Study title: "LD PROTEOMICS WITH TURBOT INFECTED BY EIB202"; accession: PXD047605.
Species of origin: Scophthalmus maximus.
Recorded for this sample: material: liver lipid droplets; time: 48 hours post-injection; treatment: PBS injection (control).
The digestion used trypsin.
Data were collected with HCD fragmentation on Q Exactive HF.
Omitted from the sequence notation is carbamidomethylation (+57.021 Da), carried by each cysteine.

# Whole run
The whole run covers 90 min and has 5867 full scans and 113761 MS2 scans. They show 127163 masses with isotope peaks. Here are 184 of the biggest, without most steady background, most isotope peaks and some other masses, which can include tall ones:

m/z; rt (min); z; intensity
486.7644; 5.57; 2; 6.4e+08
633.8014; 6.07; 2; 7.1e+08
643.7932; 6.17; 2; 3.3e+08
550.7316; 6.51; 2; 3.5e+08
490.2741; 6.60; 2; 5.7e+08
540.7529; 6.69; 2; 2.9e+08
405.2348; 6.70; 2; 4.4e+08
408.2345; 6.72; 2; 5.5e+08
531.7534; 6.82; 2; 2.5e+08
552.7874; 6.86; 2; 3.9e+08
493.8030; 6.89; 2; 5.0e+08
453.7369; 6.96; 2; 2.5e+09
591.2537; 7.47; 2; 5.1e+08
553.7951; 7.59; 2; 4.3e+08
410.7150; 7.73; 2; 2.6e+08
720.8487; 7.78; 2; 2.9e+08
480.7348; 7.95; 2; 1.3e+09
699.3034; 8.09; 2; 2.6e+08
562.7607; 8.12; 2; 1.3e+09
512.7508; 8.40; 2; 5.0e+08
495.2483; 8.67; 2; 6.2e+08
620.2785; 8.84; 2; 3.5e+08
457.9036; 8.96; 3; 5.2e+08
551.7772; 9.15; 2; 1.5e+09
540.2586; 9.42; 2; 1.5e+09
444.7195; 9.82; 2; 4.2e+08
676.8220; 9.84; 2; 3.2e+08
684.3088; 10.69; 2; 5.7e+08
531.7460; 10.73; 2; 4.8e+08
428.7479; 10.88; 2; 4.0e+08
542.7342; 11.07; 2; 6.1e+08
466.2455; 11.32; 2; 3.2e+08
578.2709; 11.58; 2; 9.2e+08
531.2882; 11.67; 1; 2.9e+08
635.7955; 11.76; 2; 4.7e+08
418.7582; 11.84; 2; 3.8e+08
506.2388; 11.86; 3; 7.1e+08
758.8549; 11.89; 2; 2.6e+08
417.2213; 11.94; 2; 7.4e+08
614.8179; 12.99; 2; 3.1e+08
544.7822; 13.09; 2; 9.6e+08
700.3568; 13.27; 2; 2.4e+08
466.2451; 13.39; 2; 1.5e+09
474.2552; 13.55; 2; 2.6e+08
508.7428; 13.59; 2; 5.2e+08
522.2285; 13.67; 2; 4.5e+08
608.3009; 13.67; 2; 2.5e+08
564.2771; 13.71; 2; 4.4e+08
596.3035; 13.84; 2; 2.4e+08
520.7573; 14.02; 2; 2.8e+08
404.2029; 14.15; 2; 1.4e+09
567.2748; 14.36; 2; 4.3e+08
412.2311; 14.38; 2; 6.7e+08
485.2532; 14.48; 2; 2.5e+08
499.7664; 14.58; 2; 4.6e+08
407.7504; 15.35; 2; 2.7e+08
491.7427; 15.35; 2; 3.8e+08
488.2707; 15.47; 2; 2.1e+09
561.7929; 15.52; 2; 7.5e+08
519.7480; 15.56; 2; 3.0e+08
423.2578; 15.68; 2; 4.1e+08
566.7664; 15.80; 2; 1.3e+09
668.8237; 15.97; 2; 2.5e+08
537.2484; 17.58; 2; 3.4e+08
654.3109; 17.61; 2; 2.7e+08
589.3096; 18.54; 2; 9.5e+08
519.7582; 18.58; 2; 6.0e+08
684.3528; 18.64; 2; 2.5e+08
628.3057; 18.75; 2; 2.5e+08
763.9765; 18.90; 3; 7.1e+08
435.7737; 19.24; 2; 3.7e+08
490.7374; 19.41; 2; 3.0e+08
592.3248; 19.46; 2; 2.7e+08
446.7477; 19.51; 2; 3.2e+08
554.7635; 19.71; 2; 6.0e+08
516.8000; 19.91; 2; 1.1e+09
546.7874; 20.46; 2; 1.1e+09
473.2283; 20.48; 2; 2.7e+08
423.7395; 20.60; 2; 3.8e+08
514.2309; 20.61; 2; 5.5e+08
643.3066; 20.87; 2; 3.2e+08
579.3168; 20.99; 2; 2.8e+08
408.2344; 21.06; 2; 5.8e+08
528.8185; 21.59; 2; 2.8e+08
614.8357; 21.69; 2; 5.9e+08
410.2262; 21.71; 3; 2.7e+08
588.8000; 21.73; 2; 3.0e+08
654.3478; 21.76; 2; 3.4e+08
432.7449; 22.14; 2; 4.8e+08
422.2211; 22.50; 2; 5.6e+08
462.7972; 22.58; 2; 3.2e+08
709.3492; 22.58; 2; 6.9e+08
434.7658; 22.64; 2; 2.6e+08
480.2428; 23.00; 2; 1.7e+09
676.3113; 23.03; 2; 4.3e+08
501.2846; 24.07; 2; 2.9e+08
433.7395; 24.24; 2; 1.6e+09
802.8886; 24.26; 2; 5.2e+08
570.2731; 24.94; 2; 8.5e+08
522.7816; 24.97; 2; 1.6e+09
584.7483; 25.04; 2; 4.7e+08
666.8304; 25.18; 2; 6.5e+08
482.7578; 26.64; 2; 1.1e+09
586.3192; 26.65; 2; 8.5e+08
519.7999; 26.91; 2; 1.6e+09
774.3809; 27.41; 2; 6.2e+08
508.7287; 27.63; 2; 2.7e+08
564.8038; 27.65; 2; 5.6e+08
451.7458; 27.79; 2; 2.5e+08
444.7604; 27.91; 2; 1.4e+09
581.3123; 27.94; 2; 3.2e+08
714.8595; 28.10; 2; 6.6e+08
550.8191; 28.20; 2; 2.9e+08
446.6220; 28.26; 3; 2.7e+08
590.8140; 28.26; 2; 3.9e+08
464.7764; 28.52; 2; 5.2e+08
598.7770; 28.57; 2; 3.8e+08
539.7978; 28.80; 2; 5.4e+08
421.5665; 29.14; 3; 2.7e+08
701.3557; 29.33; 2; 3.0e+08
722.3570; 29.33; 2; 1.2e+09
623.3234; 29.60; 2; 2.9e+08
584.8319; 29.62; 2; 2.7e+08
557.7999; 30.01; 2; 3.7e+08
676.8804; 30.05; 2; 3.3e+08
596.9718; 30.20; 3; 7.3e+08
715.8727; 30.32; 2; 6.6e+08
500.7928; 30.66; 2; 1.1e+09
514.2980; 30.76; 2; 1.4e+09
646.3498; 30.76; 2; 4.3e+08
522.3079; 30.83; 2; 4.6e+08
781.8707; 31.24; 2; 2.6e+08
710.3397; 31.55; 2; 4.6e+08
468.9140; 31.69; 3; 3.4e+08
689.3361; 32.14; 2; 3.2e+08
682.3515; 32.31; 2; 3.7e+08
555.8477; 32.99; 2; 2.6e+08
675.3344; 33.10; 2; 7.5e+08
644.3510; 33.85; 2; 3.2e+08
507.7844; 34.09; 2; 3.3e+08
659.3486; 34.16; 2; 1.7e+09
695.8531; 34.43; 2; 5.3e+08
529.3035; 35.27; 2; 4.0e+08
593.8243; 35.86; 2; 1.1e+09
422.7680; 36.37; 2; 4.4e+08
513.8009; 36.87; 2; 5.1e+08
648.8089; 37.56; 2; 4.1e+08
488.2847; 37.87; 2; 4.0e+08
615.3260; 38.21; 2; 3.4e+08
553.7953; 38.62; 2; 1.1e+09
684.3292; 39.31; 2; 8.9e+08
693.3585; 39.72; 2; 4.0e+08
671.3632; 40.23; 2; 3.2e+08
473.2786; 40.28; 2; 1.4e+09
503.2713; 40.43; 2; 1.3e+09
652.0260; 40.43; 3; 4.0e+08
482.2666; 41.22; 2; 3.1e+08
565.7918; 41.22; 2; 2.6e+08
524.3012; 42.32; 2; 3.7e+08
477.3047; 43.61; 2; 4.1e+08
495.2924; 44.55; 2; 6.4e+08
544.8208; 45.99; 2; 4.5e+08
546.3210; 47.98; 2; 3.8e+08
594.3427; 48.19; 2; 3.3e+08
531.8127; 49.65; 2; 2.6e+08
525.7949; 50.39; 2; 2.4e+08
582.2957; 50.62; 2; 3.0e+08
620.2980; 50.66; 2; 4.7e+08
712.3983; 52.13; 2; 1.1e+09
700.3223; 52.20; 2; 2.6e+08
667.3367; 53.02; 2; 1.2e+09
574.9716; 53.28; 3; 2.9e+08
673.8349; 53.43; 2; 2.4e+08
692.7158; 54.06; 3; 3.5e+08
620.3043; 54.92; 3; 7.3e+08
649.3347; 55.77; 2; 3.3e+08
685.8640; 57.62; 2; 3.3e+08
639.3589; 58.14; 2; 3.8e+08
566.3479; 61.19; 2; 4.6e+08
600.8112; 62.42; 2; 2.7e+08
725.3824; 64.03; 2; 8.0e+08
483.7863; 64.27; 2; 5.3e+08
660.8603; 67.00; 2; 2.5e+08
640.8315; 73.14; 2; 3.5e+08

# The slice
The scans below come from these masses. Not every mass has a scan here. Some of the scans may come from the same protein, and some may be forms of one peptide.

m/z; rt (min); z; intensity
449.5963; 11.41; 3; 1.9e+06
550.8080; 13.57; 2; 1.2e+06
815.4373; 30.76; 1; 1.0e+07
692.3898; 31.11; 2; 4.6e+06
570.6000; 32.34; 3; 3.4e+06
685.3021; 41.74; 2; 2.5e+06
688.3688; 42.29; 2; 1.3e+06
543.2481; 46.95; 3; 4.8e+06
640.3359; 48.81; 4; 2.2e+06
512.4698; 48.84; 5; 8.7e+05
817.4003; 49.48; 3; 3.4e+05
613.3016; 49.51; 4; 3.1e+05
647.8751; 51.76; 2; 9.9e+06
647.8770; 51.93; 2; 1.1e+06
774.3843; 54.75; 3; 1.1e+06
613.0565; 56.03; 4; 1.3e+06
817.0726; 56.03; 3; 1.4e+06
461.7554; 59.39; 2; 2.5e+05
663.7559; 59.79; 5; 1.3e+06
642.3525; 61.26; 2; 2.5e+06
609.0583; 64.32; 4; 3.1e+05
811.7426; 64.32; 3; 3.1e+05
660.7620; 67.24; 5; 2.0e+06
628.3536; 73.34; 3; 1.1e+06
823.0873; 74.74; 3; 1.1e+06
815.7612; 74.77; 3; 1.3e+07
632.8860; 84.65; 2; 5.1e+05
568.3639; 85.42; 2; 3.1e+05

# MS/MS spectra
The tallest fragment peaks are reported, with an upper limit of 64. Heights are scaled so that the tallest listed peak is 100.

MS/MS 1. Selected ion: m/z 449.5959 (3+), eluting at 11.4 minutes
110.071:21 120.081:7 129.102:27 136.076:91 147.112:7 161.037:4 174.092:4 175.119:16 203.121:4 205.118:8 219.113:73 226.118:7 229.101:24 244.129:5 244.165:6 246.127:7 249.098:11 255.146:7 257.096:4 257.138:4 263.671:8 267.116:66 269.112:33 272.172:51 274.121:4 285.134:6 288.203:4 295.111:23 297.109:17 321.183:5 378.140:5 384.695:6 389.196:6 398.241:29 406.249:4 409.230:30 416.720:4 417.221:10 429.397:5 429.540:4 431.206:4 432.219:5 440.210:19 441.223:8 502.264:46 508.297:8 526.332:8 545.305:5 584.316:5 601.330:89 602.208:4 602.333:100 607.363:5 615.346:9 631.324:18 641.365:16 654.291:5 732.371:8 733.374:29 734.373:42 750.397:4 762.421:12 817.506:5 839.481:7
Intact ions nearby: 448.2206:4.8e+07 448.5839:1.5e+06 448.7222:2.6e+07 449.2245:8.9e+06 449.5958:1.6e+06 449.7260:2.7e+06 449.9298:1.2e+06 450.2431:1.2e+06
Top candidate: CLQKPLVVPHR - 85%
Source protein: Alanine--glyoxylate aminotransferase (agxta, A0A8D3C945)
Fragment ions:
ion	m/z
immonium H	110.07
y1	175.12
y3++	205.12
a2	246.13
b2	274.12
y3	409.23
y4	508.30
y5	607.36
y7	817.51
b7	839.48

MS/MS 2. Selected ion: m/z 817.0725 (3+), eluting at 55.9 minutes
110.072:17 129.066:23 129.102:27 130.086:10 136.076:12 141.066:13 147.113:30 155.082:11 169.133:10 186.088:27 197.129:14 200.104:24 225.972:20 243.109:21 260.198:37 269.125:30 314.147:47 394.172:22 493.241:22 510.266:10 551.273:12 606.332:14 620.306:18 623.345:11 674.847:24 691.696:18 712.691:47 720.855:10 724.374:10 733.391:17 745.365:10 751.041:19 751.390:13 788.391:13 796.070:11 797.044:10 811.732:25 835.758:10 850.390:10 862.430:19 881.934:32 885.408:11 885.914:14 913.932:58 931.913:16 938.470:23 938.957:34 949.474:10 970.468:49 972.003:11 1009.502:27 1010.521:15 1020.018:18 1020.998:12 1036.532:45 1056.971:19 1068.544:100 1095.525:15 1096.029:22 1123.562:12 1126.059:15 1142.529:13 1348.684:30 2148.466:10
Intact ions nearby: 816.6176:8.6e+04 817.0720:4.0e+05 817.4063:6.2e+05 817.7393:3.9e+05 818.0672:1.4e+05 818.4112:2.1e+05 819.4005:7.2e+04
Top candidate: AGANPVIGHM[+15.9949]HPEIFEIMNDIK - 99%
Source protein: Alanine--glyoxylate aminotransferase (agxta, A0A8D3C945)
Fragment ions:
ion	m/z
immonium H	110.07
b2	129.07
y1-H2O	129.10
y1-NH3	130.09
y1	147.11
internal-PV-CO	169.13
internal-AN	186.09
internal-PV	197.13
b3	200.10
internal-GAN	243.11
y2	260.20
b4	314.15
b5-NH3	394.17
b6-NH3	493.24
b6	510.27
b11++	551.27
b7-NH3	606.33
y5	620.31
b7	623.35
y11++	674.85
b14++	720.86
y6	733.39
b16-NH3++	850.39
y7	862.43
y15-CH4SO++	881.93
y14++	885.41
y14++ M+1	885.91
y15++	913.93
y16-CH4SO++	938.47
y16++	970.47
y8	1009.50
y17++	1020.02
y18-CH4SO++	1036.53
y18++	1068.54
b20++	1095.53
b20++ M+1	1096.03
y11	1348.68

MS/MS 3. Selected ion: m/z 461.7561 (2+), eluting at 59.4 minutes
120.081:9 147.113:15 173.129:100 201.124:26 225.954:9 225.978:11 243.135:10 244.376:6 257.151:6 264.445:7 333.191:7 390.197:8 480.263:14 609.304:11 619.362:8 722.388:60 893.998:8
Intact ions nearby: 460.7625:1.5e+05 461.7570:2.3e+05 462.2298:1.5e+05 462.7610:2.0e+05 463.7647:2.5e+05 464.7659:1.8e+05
Top candidate: SLLEFWK - 99%
Source protein: UBR-type domain-containing protein (ubr4, A0A8D3E233)
Fragment ions:
ion	m/z
immonium F	120.08
y1	147.11
a2	173.13
b2	201.12
internal-LE	243.14
y2	333.19
y3	480.26
y4	609.30
y5	722.39

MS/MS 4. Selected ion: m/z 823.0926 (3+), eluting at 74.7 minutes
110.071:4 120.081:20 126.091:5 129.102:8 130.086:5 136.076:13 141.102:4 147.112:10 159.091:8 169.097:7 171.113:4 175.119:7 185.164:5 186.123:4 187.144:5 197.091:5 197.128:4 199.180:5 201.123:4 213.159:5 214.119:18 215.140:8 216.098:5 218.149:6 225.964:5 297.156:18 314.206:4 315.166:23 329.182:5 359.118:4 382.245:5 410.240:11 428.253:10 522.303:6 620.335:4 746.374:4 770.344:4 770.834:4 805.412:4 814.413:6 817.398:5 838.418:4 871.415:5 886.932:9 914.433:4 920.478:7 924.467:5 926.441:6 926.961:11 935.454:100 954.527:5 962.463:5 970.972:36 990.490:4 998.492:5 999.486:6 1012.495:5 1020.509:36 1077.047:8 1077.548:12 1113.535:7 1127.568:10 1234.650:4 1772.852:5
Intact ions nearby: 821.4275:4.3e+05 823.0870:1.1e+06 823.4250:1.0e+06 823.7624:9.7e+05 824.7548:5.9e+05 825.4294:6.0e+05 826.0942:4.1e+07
Top candidate: VNTIVAPPGGFFTNEEIEQALAK plus a sodium ion in place of a proton (+21.982 Da), site not determined - 40%
Source protein: Alanine--glyoxylate aminotransferase (agxta, A0A8D3C945), if the peptide is right
Fragment ions:
ion	m/z
immonium F	120.08
y1-H2O	129.10
y1-NH3	130.09
internal-AP-CO	141.10
y1	147.11
internal-AP	169.10
internal-VA	171.11
internal-IV-CO	185.16
a2	186.12
internal-TI-CO	187.14
b2-NH3	197.09
internal-TI-H2O	197.13
y2-NH3	201.12
internal-IV	213.16
b2	214.12
internal-TI	215.14
internal-NT	216.10
y2	218.15
b3-H2O	297.16
y3-NH3	314.21
b3	315.17
internal-NTI	329.18
b4-H2O	410.24
b4	428.25
y16++	886.93
y17-H2O++	926.44
y17++	935.45
y18-NH3++	962.46
y18++	970.97
y19++	1020.51
y20++	1077.05
y20++ M+1	1077.55
y21++	1127.57
y16	1772.85

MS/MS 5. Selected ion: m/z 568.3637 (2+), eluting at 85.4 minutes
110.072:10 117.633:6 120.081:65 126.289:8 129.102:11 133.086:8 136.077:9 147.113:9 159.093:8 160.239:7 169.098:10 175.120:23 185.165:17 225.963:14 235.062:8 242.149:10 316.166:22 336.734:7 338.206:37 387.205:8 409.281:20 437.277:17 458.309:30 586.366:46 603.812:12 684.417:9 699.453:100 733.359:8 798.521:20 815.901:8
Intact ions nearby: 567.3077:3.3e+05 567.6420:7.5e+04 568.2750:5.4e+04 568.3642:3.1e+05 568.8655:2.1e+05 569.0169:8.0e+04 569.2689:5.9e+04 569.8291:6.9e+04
Top candidate: [-17.0265]-QILVLQGLIR - 99%
Source protein: UBR-type domain-containing protein (ubr4, A0A8D3E233)
Fragment ions:
ion	m/z
y1	175.12
internal-LQ	242.15
b3	338.21
a4	409.28
b4	437.28
y4	458.31
y5	586.37
y6	699.45
y7	798.52

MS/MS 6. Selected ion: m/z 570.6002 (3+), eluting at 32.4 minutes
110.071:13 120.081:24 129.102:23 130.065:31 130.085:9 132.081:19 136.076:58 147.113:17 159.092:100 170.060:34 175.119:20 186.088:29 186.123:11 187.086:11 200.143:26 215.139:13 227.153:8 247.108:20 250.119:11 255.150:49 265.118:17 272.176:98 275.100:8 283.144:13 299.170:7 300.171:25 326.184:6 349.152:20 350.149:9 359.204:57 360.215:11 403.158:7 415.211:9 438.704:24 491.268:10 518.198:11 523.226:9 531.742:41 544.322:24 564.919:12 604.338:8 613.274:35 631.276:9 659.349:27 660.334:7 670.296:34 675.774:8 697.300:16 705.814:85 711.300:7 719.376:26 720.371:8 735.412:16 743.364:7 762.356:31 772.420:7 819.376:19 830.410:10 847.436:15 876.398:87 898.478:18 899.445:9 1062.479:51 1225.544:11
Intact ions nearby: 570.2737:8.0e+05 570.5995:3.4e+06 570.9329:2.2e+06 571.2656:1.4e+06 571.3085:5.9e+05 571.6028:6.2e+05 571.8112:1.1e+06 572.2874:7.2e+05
Top candidate: WLANYWGCDGKPSR - 99%
Source protein: Alanine--glyoxylate aminotransferase (agxta, A0A8D3C945)
Fragment ions:
ion	m/z
immonium Y	136.08
immonium W	159.09
y1	175.12
internal-AN	186.09
internal-GK	186.12
a2	272.18
internal-LAN	299.17
b2	300.17
internal-ANY	349.15
internal-YW	350.15
y3	359.20
y8++	438.70
y9-NH3++	523.23
y9++	531.74
y5	544.32
precursor-NH3+++	564.92
y10++	613.27
y6	659.35
y11++	670.30
y12-NH3++	697.30
y12++	705.81
y13++	762.36
y7	819.38
y8	876.40
y9	1062.48
y10	1225.54

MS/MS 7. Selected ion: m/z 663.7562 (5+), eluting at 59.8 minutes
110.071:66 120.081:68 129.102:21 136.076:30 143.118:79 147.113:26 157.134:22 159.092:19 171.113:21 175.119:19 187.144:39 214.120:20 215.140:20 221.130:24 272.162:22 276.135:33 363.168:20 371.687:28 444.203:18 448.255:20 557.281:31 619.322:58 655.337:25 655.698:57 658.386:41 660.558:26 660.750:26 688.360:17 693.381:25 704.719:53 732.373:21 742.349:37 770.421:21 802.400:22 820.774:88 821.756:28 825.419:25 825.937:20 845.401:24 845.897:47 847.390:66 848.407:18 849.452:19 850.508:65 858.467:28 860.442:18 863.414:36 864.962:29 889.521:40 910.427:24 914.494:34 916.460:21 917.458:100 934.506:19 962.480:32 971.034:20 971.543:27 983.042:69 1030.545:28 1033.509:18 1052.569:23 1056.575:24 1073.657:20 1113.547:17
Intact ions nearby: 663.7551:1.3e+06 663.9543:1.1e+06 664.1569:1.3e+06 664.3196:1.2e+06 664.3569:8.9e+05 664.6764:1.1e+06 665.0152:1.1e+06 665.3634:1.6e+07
Top candidate: YRPVLLFLAHGESSTGVLHPLDGIGQLCHK - 90%
Source protein: a variant or close relative of Alanine--glyoxylate aminotransferase (agxta, A0A8D3C945)
Fragment ions:
ion	m/z
immonium H	110.07
immonium F	120.08
y1-H2O	129.10
immonium Y	136.08
y1	147.11
y6++	371.69
y3	444.20
y4	557.28
y11++	619.32
b19+++	693.38
b23+++	820.77
b24+++	858.47
b16++	864.96
b7	889.52
b17++	914.49
b18++	971.03
b18++ M+1	971.54
b9	1073.66

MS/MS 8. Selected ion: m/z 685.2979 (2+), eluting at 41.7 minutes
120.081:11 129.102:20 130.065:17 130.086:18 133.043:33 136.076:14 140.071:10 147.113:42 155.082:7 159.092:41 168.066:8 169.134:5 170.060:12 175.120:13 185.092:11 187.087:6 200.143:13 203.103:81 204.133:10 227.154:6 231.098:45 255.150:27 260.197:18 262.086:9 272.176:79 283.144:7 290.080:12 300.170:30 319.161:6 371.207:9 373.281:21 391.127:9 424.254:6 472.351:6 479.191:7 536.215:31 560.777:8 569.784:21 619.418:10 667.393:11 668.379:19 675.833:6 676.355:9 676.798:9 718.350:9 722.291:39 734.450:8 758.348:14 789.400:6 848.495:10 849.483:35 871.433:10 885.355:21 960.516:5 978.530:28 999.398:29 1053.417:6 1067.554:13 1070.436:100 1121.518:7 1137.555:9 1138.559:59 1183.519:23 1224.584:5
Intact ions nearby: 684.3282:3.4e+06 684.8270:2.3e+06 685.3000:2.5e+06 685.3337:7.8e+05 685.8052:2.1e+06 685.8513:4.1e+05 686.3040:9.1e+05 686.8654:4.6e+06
Against scan 6, the neutral mass is about 340.20 Da lighter. Recurring here: that scan's b2. Shifted by that mass: that scan's y6 to 319.16 (y3 here), y9 to 722.29 (y6 here), y10 to 885.36 (y7 here).
Top candidate: WLANYWGCDGK - 90%
Source protein: Alanine--glyoxylate aminotransferase (agxta, A0A8D3C945)
Fragment ions:
ion	m/z
y1-H2O	129.10
y1-NH3	130.09
immonium C(cam)	133.04
immonium Y	136.08
y1	147.11
immonium W	159.09
y2	204.13
a2	272.18
b2	300.17
y3	319.16
b3	371.21
y4	479.19
y5	536.22
y6	722.29
y7	885.36
y8	999.40
y9-NH3	1053.42
y9	1070.44
y10	1183.52

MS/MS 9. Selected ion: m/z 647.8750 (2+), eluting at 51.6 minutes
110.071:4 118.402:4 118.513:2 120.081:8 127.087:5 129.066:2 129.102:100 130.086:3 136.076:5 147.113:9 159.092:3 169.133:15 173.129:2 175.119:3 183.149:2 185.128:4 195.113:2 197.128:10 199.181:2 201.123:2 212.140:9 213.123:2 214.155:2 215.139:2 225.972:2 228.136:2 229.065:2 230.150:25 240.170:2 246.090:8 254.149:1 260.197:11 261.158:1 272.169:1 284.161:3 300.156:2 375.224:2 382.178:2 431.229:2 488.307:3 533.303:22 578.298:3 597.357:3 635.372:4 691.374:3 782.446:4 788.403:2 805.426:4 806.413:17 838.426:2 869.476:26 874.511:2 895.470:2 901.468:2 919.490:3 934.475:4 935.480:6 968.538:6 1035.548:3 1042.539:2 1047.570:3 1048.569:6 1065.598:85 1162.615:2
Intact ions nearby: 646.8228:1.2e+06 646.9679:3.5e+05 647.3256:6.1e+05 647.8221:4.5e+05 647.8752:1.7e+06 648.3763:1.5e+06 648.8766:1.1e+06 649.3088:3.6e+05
Top candidate: TKPVSFFLDLK - 99%
Source protein: Alanine--glyoxylate aminotransferase (agxta, A0A8D3C945)
Fragment ions:
ion	m/z
immonium F	120.08
y1-H2O	129.10
y1-NH3	130.09
y1	147.11
internal-PV-CO	169.13
internal-PV	197.13
b2-H2O	212.14
b2-NH3	213.12
b2	230.15
y2	260.20
internal-FL	261.16
internal-PVS	284.16
y3	375.22
internal-SFF	382.18
internal-PVSF	431.23
y4	488.31
y9++	533.30
internal-PVSFF	578.30
y10++	597.36
y5	635.37
y6	782.45
y7	869.48
y8	968.54
b9	1035.55
y9-NH3	1048.57
y9	1065.60

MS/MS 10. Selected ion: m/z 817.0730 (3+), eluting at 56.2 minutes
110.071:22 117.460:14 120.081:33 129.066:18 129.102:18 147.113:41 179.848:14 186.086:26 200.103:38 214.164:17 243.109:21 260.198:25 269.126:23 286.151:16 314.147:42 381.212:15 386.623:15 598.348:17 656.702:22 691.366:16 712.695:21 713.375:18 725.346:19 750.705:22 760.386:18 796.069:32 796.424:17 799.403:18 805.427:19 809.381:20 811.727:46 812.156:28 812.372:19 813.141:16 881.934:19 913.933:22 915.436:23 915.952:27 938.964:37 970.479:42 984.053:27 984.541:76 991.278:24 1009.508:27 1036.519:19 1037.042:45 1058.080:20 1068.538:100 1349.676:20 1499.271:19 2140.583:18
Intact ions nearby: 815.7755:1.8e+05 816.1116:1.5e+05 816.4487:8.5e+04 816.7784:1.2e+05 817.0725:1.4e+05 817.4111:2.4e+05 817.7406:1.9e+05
The same precursor as scan 2 and at about the same time. The peaks in common include scan 2's b3, b4, y1, y2, y8, y15++, y16++ and y18++.
Top candidate: AGANPVIGHM[+15.9949]HPEIFEIMNDIK - 85%
Source protein: Alanine--glyoxylate aminotransferase (agxta, A0A8D3C945)
Fragment ions:
ion	m/z
immonium H	110.07
immonium F	120.08
b2	129.07
y1-H2O	129.10
y1	147.11
b3	200.10
internal-GAN	243.11
y2	260.20
a4	286.15
b4	314.15
y19+++	750.71
y15-CH4SO++	881.93
y15++	913.93
y16++	970.48
y8	1009.51
y18++	1068.54

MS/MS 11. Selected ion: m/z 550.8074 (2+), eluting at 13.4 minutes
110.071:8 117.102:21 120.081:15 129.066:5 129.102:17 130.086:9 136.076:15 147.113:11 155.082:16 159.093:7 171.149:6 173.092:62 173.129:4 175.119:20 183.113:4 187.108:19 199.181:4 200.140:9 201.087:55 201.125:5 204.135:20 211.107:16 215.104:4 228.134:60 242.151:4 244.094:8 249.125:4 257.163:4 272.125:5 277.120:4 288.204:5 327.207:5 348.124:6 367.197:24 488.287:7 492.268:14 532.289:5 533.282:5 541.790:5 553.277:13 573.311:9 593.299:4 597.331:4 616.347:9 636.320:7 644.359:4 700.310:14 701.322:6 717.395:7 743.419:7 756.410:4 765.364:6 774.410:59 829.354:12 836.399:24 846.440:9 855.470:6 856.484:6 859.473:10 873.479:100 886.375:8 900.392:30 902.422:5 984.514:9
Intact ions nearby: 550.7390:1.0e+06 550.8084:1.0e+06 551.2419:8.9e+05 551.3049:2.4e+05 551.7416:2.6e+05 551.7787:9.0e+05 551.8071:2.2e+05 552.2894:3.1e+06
Top candidate: VQVGTQAIER - 99%
Source protein: UBR-type domain-containing protein (ubr4, A0A8D3E233)
Fragment ions:
ion	m/z
y1	175.12
a2	200.14
b2-NH3	211.11
b2	228.13
b3	327.21
b4-NH3	367.20
y4	488.29
y9-H2O++	492.27
y5	616.35
y6	717.40
y7-H2O	756.41
y7	774.41
y8-H2O	855.47
y8	873.48
y9-NH3	984.51

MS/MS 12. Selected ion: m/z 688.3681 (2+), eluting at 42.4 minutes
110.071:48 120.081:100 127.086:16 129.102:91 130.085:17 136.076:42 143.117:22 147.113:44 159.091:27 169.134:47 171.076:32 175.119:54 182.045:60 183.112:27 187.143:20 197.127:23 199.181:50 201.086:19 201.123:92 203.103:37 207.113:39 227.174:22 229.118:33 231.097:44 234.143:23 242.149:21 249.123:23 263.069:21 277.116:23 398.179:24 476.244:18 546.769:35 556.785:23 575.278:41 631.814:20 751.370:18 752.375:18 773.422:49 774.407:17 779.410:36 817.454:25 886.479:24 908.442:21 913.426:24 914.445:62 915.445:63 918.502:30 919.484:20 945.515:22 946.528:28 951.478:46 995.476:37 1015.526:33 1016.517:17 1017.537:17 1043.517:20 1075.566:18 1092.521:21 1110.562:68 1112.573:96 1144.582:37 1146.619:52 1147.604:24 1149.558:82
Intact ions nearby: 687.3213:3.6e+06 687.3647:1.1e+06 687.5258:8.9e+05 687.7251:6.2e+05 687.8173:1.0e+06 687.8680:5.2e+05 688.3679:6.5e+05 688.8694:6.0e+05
Top candidate: ILGPSESDAFLAR - 99%
Source protein: UBR-type domain-containing protein (ubr4, A0A8D3E233)
Fragment ions:
ion	m/z
immonium F	120.08
y1	175.12
a2	199.18
b2	227.17
y10++	546.77
y11++	575.28
y12++	631.81
y7	779.41
y8	908.44
y9	995.48
y10	1092.52
b11-H2O	1112.57
y11	1149.56

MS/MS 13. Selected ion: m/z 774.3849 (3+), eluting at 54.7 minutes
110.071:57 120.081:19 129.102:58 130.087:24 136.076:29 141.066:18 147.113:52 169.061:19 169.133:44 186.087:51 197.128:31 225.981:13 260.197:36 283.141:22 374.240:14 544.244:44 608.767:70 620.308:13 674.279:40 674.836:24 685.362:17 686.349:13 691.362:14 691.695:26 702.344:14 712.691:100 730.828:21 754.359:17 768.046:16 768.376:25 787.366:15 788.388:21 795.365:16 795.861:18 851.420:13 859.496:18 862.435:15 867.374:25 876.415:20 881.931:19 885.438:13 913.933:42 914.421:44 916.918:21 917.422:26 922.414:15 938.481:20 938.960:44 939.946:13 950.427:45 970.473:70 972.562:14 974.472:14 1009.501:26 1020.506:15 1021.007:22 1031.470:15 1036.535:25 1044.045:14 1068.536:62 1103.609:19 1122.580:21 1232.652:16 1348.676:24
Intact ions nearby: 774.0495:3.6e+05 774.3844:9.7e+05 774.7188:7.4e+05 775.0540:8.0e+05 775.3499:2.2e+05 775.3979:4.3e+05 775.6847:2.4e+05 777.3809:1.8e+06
Against scan 2, the neutral mass is about 128.06 Da lighter. Shared peaks include scan 2's y2, y5, y7, y8, y11, y15++, y16++ and y18++. Moved by the same mass: scan 2's b4 to 186.09 (b2 here).
Top candidate: ANPVIGHM[+15.9949]HPEIFEIMNDIK - 98%
Source protein: Alanine--glyoxylate aminotransferase (agxta, A0A8D3C945)
Fragment ions:
ion	m/z
immonium H	110.07
immonium F	120.08
y1-H2O	129.10
y1-NH3	130.09
y1	147.11
b2-NH3	169.06
b2	186.09
y2	260.20
b3	283.14
y5	620.31
y18+++	712.69
precursor-H2O+++	768.38
b15++	851.42
y7	862.44
y14-H2O++	876.42
y15-CH4SO++	881.93
y15++	913.93
y16-CH4SO++	938.48
y16++	970.47
y8	1009.50
b18++	1031.47
y18-CH4SO++	1036.54
y18++	1068.54
y9	1122.58
y11	1348.68

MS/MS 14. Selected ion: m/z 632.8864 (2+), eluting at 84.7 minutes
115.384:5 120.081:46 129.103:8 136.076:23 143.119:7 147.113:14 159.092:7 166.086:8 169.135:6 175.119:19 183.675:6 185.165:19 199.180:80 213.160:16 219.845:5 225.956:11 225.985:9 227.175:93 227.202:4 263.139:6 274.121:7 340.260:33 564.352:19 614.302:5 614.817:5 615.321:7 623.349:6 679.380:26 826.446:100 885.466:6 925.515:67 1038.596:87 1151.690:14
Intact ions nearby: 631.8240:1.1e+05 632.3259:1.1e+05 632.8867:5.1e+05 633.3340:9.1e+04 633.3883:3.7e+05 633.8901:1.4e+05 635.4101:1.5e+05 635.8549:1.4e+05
Top candidate: LLLVFDYLLR - 99%
Source protein: UBR-type domain-containing protein (ubr4, A0A8D3E233)
Fragment ions:
ion	m/z
immonium F	120.08
immonium Y	136.08
y1	175.12
internal-LV-CO	185.17
a2	199.18
internal-LV	213.16
b2	227.18
b3	340.26
y4	564.35
y5	679.38
y6	826.45
y7	925.52
y8	1038.60
y9	1151.69

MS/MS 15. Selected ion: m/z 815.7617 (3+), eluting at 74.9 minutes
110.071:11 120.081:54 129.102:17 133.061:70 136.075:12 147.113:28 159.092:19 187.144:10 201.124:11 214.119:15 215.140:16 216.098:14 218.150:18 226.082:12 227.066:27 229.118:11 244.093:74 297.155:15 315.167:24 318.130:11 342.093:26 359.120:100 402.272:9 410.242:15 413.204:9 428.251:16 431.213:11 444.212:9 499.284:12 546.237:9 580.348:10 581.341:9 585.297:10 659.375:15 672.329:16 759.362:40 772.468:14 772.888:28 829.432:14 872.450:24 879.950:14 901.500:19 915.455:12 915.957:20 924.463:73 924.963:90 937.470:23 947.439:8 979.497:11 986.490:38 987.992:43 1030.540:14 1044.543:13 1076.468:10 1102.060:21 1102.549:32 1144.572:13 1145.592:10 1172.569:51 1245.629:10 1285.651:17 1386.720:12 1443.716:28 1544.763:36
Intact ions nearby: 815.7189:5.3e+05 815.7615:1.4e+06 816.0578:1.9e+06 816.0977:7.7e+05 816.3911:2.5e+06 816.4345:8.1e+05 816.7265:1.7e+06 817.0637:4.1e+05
Top candidate: VNTIVAPPGGFFTNEEIEQALAK - 99%
Source protein: Alanine--glyoxylate aminotransferase (agxta, A0A8D3C945)
Fragment ions:
ion	m/z
immonium F	120.08
y1-H2O	129.10
y1	147.11
y2-NH3	201.12
b2	214.12
y2	218.15
b3-H2O	297.16
b3	315.17
y4	402.27
b4-H2O	410.24
b4	428.25
b6-H2O	580.35
y6	659.38
y8	901.50
y17-H2O++	915.46
y17-NH3++	915.96
y17++	924.46
y17++ M+1	924.96
y9	1030.54
y11	1245.63
b15	1544.76
Likely also present: DQDLTDTITGTLWNLSSHDSVK/3 at m/z 816.06, with b2 244.09, b3 359.12, y5 585.30, y6 672.33, y7 759.36, y8 872.45, y9 986.49, y10 1172.57, y11 1285.65, y13 1443.72

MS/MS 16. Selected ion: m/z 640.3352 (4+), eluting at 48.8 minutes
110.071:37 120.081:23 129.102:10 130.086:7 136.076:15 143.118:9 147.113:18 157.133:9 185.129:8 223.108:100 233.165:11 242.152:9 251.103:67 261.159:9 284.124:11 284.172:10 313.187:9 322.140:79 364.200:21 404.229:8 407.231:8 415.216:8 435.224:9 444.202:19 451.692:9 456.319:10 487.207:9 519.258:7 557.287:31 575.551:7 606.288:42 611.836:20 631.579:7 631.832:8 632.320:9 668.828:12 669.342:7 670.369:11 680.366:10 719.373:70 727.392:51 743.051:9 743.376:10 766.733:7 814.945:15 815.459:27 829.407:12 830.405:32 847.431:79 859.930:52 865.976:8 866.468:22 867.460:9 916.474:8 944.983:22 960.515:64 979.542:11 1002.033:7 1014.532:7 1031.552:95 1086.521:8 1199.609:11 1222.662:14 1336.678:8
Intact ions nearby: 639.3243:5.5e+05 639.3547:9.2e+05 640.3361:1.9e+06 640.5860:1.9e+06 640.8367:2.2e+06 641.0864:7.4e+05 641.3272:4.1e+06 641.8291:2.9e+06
Top candidate: FLAHGESSTGVLHPLDGIGLLCHK - 99%
Source protein: Alanine--glyoxylate aminotransferase (agxta, A0A8D3C945)
Fragment ions:
ion	m/z
immonium H	110.07
immonium F	120.08
y1-H2O	129.10
y1-NH3	130.09
y1	147.11
a2	233.17
b2	261.16
y2	284.17
y6++	364.20
y3	444.20
y4	557.29
y11++	611.84
b13++	668.83
y5	670.37
y12++	680.37
y6	727.39
y21+++	743.05
y22+++	766.73
y15++	814.95
b17++	859.93
b18++	916.47
b19++	944.98
b11	1086.52
b12	1199.61
y11	1222.66
b13	1336.68

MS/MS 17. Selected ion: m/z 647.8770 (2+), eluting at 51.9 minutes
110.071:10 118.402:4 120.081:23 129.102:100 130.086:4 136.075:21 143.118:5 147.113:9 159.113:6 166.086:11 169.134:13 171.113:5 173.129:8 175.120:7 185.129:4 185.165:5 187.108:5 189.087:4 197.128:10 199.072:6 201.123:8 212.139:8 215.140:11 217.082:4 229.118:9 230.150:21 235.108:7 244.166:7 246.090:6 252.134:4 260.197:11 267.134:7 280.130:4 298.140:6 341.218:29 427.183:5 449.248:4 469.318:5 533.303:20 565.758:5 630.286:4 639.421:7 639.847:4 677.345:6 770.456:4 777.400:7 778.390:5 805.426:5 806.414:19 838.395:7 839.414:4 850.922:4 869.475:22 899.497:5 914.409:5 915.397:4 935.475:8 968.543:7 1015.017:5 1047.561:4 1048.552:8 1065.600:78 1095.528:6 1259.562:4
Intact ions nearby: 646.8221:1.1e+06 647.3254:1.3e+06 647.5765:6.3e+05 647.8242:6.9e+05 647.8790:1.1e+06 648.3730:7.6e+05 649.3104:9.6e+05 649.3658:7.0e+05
The same precursor as scan 9 and at about the same time. The peaks in common include scan 9's b2, y1, y2, y7, y8, y9 and y9++.
Top candidate: TKPVSFFLDLK - 99%
Source protein: Alanine--glyoxylate aminotransferase (agxta, A0A8D3C945)
Fragment ions:
ion	m/z
immonium F	120.08
y1-H2O	129.10
y1-NH3	130.09
y1	147.11
b2-H2O	212.14
b2	230.15
y2	260.20
y9++	533.30
y7	869.48
y8	968.54
y9	1065.60
Likely also present: ESVELPLTHPEYYEEMGIKPPK/4 at m/z 647.32, with b2 217.08, y2 244.17, y3 341.22, y6 639.42, y7 770.46, y8 899.50

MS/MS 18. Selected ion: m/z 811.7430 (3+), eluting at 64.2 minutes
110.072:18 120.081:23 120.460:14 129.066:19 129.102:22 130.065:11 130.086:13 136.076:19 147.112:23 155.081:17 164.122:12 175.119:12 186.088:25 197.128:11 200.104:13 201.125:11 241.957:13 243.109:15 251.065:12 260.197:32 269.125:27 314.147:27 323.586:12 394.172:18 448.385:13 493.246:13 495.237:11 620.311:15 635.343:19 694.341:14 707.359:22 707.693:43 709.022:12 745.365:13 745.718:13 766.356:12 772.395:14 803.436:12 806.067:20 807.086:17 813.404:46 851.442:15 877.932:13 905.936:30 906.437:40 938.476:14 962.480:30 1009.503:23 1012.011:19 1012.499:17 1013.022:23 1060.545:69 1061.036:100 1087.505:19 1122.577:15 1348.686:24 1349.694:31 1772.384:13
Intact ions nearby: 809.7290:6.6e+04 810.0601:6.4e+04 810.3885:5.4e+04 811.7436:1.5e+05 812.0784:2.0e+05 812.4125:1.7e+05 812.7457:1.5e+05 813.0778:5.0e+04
Against scan 2, the neutral mass is about 15.99 Da lighter. The peaks in common include scan 2's b2, b3, b4, y1, y2, y5, y8 and y11. Shifted by that mass, divided by the ion's charge: scan 2's y15++ to 905.94, y16++ to 962.48, y17++ to 1012.01, y18++ to 1060.55.
Top candidate: AGANPVIGHMHPEIFEIMNDIK - 99%
Source protein: Alanine--glyoxylate aminotransferase (agxta, A0A8D3C945)
Fragment ions:
ion	m/z
immonium H	110.07
immonium F	120.08
b2	129.07
y1-H2O	129.10
y1-NH3	130.09
y1	147.11
b3	200.10
internal-GAN	243.11
y2	260.20
b4	314.15
b5-NH3	394.17
b6-NH3	493.25
y5	620.31
precursor-NH3+++	806.07
y15++	905.94
y15++ M+1	906.44
y16++	962.48
y8	1009.50
y17++	1012.01
y18++	1060.55
b20++	1087.51
y9	1122.58
y11	1348.69
y11 M+1	1349.69

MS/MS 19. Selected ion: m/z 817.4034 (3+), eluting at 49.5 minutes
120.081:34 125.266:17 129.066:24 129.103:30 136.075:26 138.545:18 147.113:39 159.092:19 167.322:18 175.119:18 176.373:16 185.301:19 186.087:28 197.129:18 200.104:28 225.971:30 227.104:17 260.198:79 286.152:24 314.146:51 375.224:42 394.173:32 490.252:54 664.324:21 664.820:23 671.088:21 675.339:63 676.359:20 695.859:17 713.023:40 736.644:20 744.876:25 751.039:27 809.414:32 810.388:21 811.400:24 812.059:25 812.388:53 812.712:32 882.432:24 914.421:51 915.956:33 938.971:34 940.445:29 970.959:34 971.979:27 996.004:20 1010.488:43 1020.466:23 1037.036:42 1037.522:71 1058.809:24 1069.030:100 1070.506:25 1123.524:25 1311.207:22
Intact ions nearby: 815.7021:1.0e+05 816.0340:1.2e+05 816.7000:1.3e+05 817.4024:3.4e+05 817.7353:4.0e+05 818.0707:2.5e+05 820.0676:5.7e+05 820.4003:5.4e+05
Against scan 10, the neutral mass is about 0.99 Da heavier. Shared peaks include that scan's b2, b3, b4, y1 and y2. Shifted by that mass, divided by the ion's charge: scan 10's y8 to 1010.49, y15++ to 914.42, y16++ to 970.96, y18++ to 1069.03, y19+++ to 751.04.
Top candidate: AGANPVIGHM[+15.9949]HPEIFEIMN[+0.9840]DIK - 98%
Source protein: Alanine--glyoxylate aminotransferase (agxta, A0A8D3C945)
Fragment ions:
ion	m/z
immonium F	120.08
b2	129.07
y1-H2O	129.10
y1	147.11
internal-AN	186.09
internal-PV	197.13
b3	200.10
internal-PE	227.10
y2	260.20
a4	286.15
b4	314.15
y3	375.22
b5-NH3	394.17
y4	490.25
b13++	664.32
b13++ M+1	664.82
y11++	675.34
y19+++	751.04
precursor-H2O+++	811.40
y15-CH4SO++	882.43
y15++	914.42
y16-CH4SO++	938.97
y16++	970.96
b18-H2O++	971.98
y8	1010.49
y18-CH4SO++	1037.04
b11-CH4SO	1037.52
y18++	1069.03

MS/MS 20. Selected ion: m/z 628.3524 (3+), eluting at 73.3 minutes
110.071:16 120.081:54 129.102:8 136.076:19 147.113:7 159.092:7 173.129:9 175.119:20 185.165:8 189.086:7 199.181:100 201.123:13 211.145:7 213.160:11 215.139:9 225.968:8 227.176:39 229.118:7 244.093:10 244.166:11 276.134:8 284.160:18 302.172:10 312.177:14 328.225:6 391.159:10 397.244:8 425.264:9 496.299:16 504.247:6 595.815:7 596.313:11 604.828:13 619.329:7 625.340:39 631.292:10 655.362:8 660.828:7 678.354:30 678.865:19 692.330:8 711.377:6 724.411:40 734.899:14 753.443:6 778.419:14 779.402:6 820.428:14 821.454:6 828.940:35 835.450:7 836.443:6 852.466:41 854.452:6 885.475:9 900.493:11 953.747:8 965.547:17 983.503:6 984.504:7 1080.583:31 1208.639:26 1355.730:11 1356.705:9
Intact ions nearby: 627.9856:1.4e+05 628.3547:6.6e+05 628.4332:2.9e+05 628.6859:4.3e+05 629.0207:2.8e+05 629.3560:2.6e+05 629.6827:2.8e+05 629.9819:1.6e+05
Top candidate: LLTSLFQDLQVEALHR - 99%
Source protein: UBR-type domain-containing protein (ubr4, A0A8D3E233)
Fragment ions:
ion	m/z
immonium H	110.07
immonium F	120.08
internal-SL-CO	173.13
y1	175.12
internal-TS	189.09
a2	199.18
internal-SL	201.12
internal-LT	215.14
b2	227.18
internal-DL	229.12
internal-QD	244.09
internal-FQ	276.13
internal-LTS-H2O	284.16
internal-LTS	302.17
y2	312.18
b3	328.23
internal-FQD	391.16
b4-H2O	397.24
y3	425.26
y4	496.30
internal-LFQD	504.25
y10-H2O++	595.82
y10-NH3++	596.31
y10++	604.83
y5	625.34
y11++	678.35
y6	724.41
y12++	734.90
y13++	778.42
y14-NH3++	820.43
y14++	828.94
y7-NH3	835.45
y7	852.47
y15++	885.48
b8-H2O	900.49
y8	965.55
y9	1080.58
y10	1208.64
y11	1355.73

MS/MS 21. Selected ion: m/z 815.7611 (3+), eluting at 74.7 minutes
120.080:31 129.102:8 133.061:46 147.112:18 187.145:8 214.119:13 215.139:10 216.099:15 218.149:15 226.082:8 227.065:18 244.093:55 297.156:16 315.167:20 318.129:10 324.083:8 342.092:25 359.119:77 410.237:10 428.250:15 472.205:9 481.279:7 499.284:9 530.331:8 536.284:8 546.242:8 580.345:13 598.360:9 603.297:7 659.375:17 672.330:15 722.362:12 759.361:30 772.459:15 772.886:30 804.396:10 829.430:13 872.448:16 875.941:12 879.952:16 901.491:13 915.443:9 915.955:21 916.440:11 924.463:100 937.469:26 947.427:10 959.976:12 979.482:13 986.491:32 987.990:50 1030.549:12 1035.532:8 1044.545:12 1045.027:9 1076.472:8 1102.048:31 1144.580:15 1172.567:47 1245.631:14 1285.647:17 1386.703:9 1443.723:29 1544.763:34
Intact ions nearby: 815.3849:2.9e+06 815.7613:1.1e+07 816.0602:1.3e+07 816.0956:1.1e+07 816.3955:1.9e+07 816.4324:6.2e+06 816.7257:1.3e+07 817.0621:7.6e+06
Same precursor as scan 15 and at about the same time. The peaks in common include scan 15's b15, y1, y2, y6, y8, y9, y11 and y17++.
Top candidate: VNTIVAPPGGFFTNEEIEQALAK - 99%
Source protein: Alanine--glyoxylate aminotransferase (agxta, A0A8D3C945)
Fragment ions:
ion	m/z
immonium F	120.08
y1-H2O	129.10
y1	147.11
b2	214.12
y2	218.15
b3-H2O	297.16
b3	315.17
b4-H2O	410.24
b4	428.25
y5	530.33
b6-H2O	580.35
b6	598.36
internal-PPGGFF	603.30
y6	659.38
y7	772.46
y16++	875.94
y8	901.49
y17-H2O++	915.44
y17-NH3++	915.96
y17++	924.46
y18++	959.98
y9	1030.55
y10	1144.58
y11	1245.63
b15	1544.76
Likely also present: DQDLTDTITGTLWNLSSHDSVK/3 at m/z 816.06, with b2 244.09, b3 359.12, b4 472.21, y6 672.33, y7 759.36, y8 872.45, y9 986.49, y10 1172.57, y11 1285.65, y12 1386.70, y13 1443.72

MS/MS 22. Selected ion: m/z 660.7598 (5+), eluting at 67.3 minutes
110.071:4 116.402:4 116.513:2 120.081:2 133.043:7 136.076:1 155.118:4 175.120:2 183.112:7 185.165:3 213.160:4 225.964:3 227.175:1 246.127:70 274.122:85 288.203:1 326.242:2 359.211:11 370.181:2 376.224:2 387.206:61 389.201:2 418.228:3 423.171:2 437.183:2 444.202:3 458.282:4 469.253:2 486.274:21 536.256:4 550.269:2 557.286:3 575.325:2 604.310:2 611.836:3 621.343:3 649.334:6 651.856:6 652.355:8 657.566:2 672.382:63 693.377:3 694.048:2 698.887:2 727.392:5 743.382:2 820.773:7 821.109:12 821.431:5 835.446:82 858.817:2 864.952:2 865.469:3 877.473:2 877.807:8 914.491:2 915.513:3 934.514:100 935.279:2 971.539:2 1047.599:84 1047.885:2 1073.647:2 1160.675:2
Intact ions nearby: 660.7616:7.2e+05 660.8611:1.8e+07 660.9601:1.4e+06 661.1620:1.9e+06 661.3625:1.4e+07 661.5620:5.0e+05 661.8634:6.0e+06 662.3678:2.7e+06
Compared with scan 16, the neutral mass is about 741.45 Da heavier. Shared peaks include scan 16's y3, y4, y6 and y11++.
Top candidate: YRPVLLFLAHGESSTGVLHPLDGIGLLCHK - 90%
Source protein: Alanine--glyoxylate aminotransferase (agxta, A0A8D3C945)
Fragment ions:
ion	m/z
immonium H	110.07
immonium F	120.08
immonium C(cam)	133.04
immonium Y	136.08
y3	444.20
y4	557.29
y11++	611.84
b19+++	693.38
b12++	698.89
y6	727.39
b23+++	820.77
b23+++ M+1	821.11
b16++	864.95
y16++	865.47
b25+++	877.47
b17++	914.49
b9	1073.65
Likely also present: CLIVYPWTLR/2 at m/z 660.86, with y1 175.12, b2 274.12, y2 288.20, b3 387.21, b4 486.27, b5 649.33, y5 672.38, y6 835.45, y7 934.51, y8 1047.60, y9 1160.68

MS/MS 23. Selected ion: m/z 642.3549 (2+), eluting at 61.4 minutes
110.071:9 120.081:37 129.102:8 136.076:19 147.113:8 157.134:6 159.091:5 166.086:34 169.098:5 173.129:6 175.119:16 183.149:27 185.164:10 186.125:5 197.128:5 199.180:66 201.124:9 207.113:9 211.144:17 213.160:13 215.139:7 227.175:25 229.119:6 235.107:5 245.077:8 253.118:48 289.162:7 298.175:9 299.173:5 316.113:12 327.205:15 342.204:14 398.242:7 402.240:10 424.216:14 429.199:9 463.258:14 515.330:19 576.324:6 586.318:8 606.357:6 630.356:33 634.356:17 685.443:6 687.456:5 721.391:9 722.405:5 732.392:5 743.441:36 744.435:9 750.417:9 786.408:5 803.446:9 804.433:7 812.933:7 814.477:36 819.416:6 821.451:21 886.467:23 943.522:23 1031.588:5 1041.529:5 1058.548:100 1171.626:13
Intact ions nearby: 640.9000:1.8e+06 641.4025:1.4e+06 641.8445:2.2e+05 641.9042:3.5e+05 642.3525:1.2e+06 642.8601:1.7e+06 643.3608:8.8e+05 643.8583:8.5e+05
Top candidate: VLNAPPGTAPISF - 99%
Source protein: Alanine--glyoxylate aminotransferase (agxta, A0A8D3C945)
Fragment ions:
ion	m/z
immonium F	120.08
y1	166.09
a2	185.16
b2	213.16
y2-H2O	235.11
y2	253.12
internal-PIS	298.18
internal-LNA	299.17
b3	327.21
b4	398.24
internal-PPGTA	424.22
y4	463.26
b8	750.42
b9-H2O	803.45
b9-NH3	804.43
b9	821.45
y9	886.47
b11	1031.59

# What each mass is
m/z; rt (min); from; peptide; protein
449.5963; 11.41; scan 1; CLQKPLVVPHR; agxta
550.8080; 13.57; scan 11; VQVGTQAIER; ubr4
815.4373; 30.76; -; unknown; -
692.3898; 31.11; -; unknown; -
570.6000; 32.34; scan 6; WLANYWGCDGKPSR; agxta
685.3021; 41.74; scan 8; WLANYWGCDGK; agxta
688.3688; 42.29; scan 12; ILGPSESDAFLAR; ubr4
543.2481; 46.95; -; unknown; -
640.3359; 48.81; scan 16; FLAHGESSTGVLHPLDGIGLLCHK; agxta
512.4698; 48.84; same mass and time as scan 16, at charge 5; FLAHGESSTGVLHPLDGIGLLCHK; agxta
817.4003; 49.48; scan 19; AGANPVIGHM[+15.9949]HPEIFEIMN[+0.9840]DIK; agxta
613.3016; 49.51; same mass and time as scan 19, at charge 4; AGANPVIGHM[+15.9949]HPEIFEIMN[+0.9840]DIK; agxta
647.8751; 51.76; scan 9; TKPVSFFLDLK; agxta
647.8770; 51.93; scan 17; TKPVSFFLDLK; agxta
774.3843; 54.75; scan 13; ANPVIGHM[+15.9949]HPEIFEIMNDIK; agxta
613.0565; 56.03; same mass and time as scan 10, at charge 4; AGANPVIGHM[+15.9949]HPEIFEIMNDIK; agxta
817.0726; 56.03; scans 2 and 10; AGANPVIGHM[+15.9949]HPEIFEIMNDIK; agxta
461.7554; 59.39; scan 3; SLLEFWK; ubr4
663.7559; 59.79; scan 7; YRPVLLFLAHGESSTGVLHPLDGIGQLCHK; a variant or close relative of agxta
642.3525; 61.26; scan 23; VLNAPPGTAPISF; agxta
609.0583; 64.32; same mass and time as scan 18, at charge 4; AGANPVIGHMHPEIFEIMNDIK; agxta
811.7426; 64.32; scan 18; AGANPVIGHMHPEIFEIMNDIK; agxta
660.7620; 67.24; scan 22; YRPVLLFLAHGESSTGVLHPLDGIGLLCHK; agxta
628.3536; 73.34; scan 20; LLTSLFQDLQVEALHR; ubr4
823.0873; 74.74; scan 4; VNTIVAPPGGFFTNEEIEQALAK plus a sodium ion in place of a proton (+21.982 Da), site not determined (only a guess); agxta, if the peptide is right
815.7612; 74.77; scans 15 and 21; VNTIVAPPGGFFTNEEIEQALAK; agxta
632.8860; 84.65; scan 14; LLLVFDYLLR; ubr4
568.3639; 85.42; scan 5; [-17.0265]-QILVLQGLIR; ubr4

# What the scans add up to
- Scans 1, 2, 6, 7, 8, 9, 10, 13, 15, 16, 17, 18, 19, 21, 22 and 23: 11 peptides of Alanine--glyoxylate aminotransferase (agxta, A0A8D3C945) or of its close relatives. Scan 4 may belong here too.
- Scans 3, 5, 11, 12, 14 and 20: 6 peptides of UBR-type domain-containing protein (ubr4, A0A8D3E233). These scans cover residues 480-495, 853-862, 1323-1335, 2341-2350, 3098-3104 and 3890-3899 of its 5175 residues.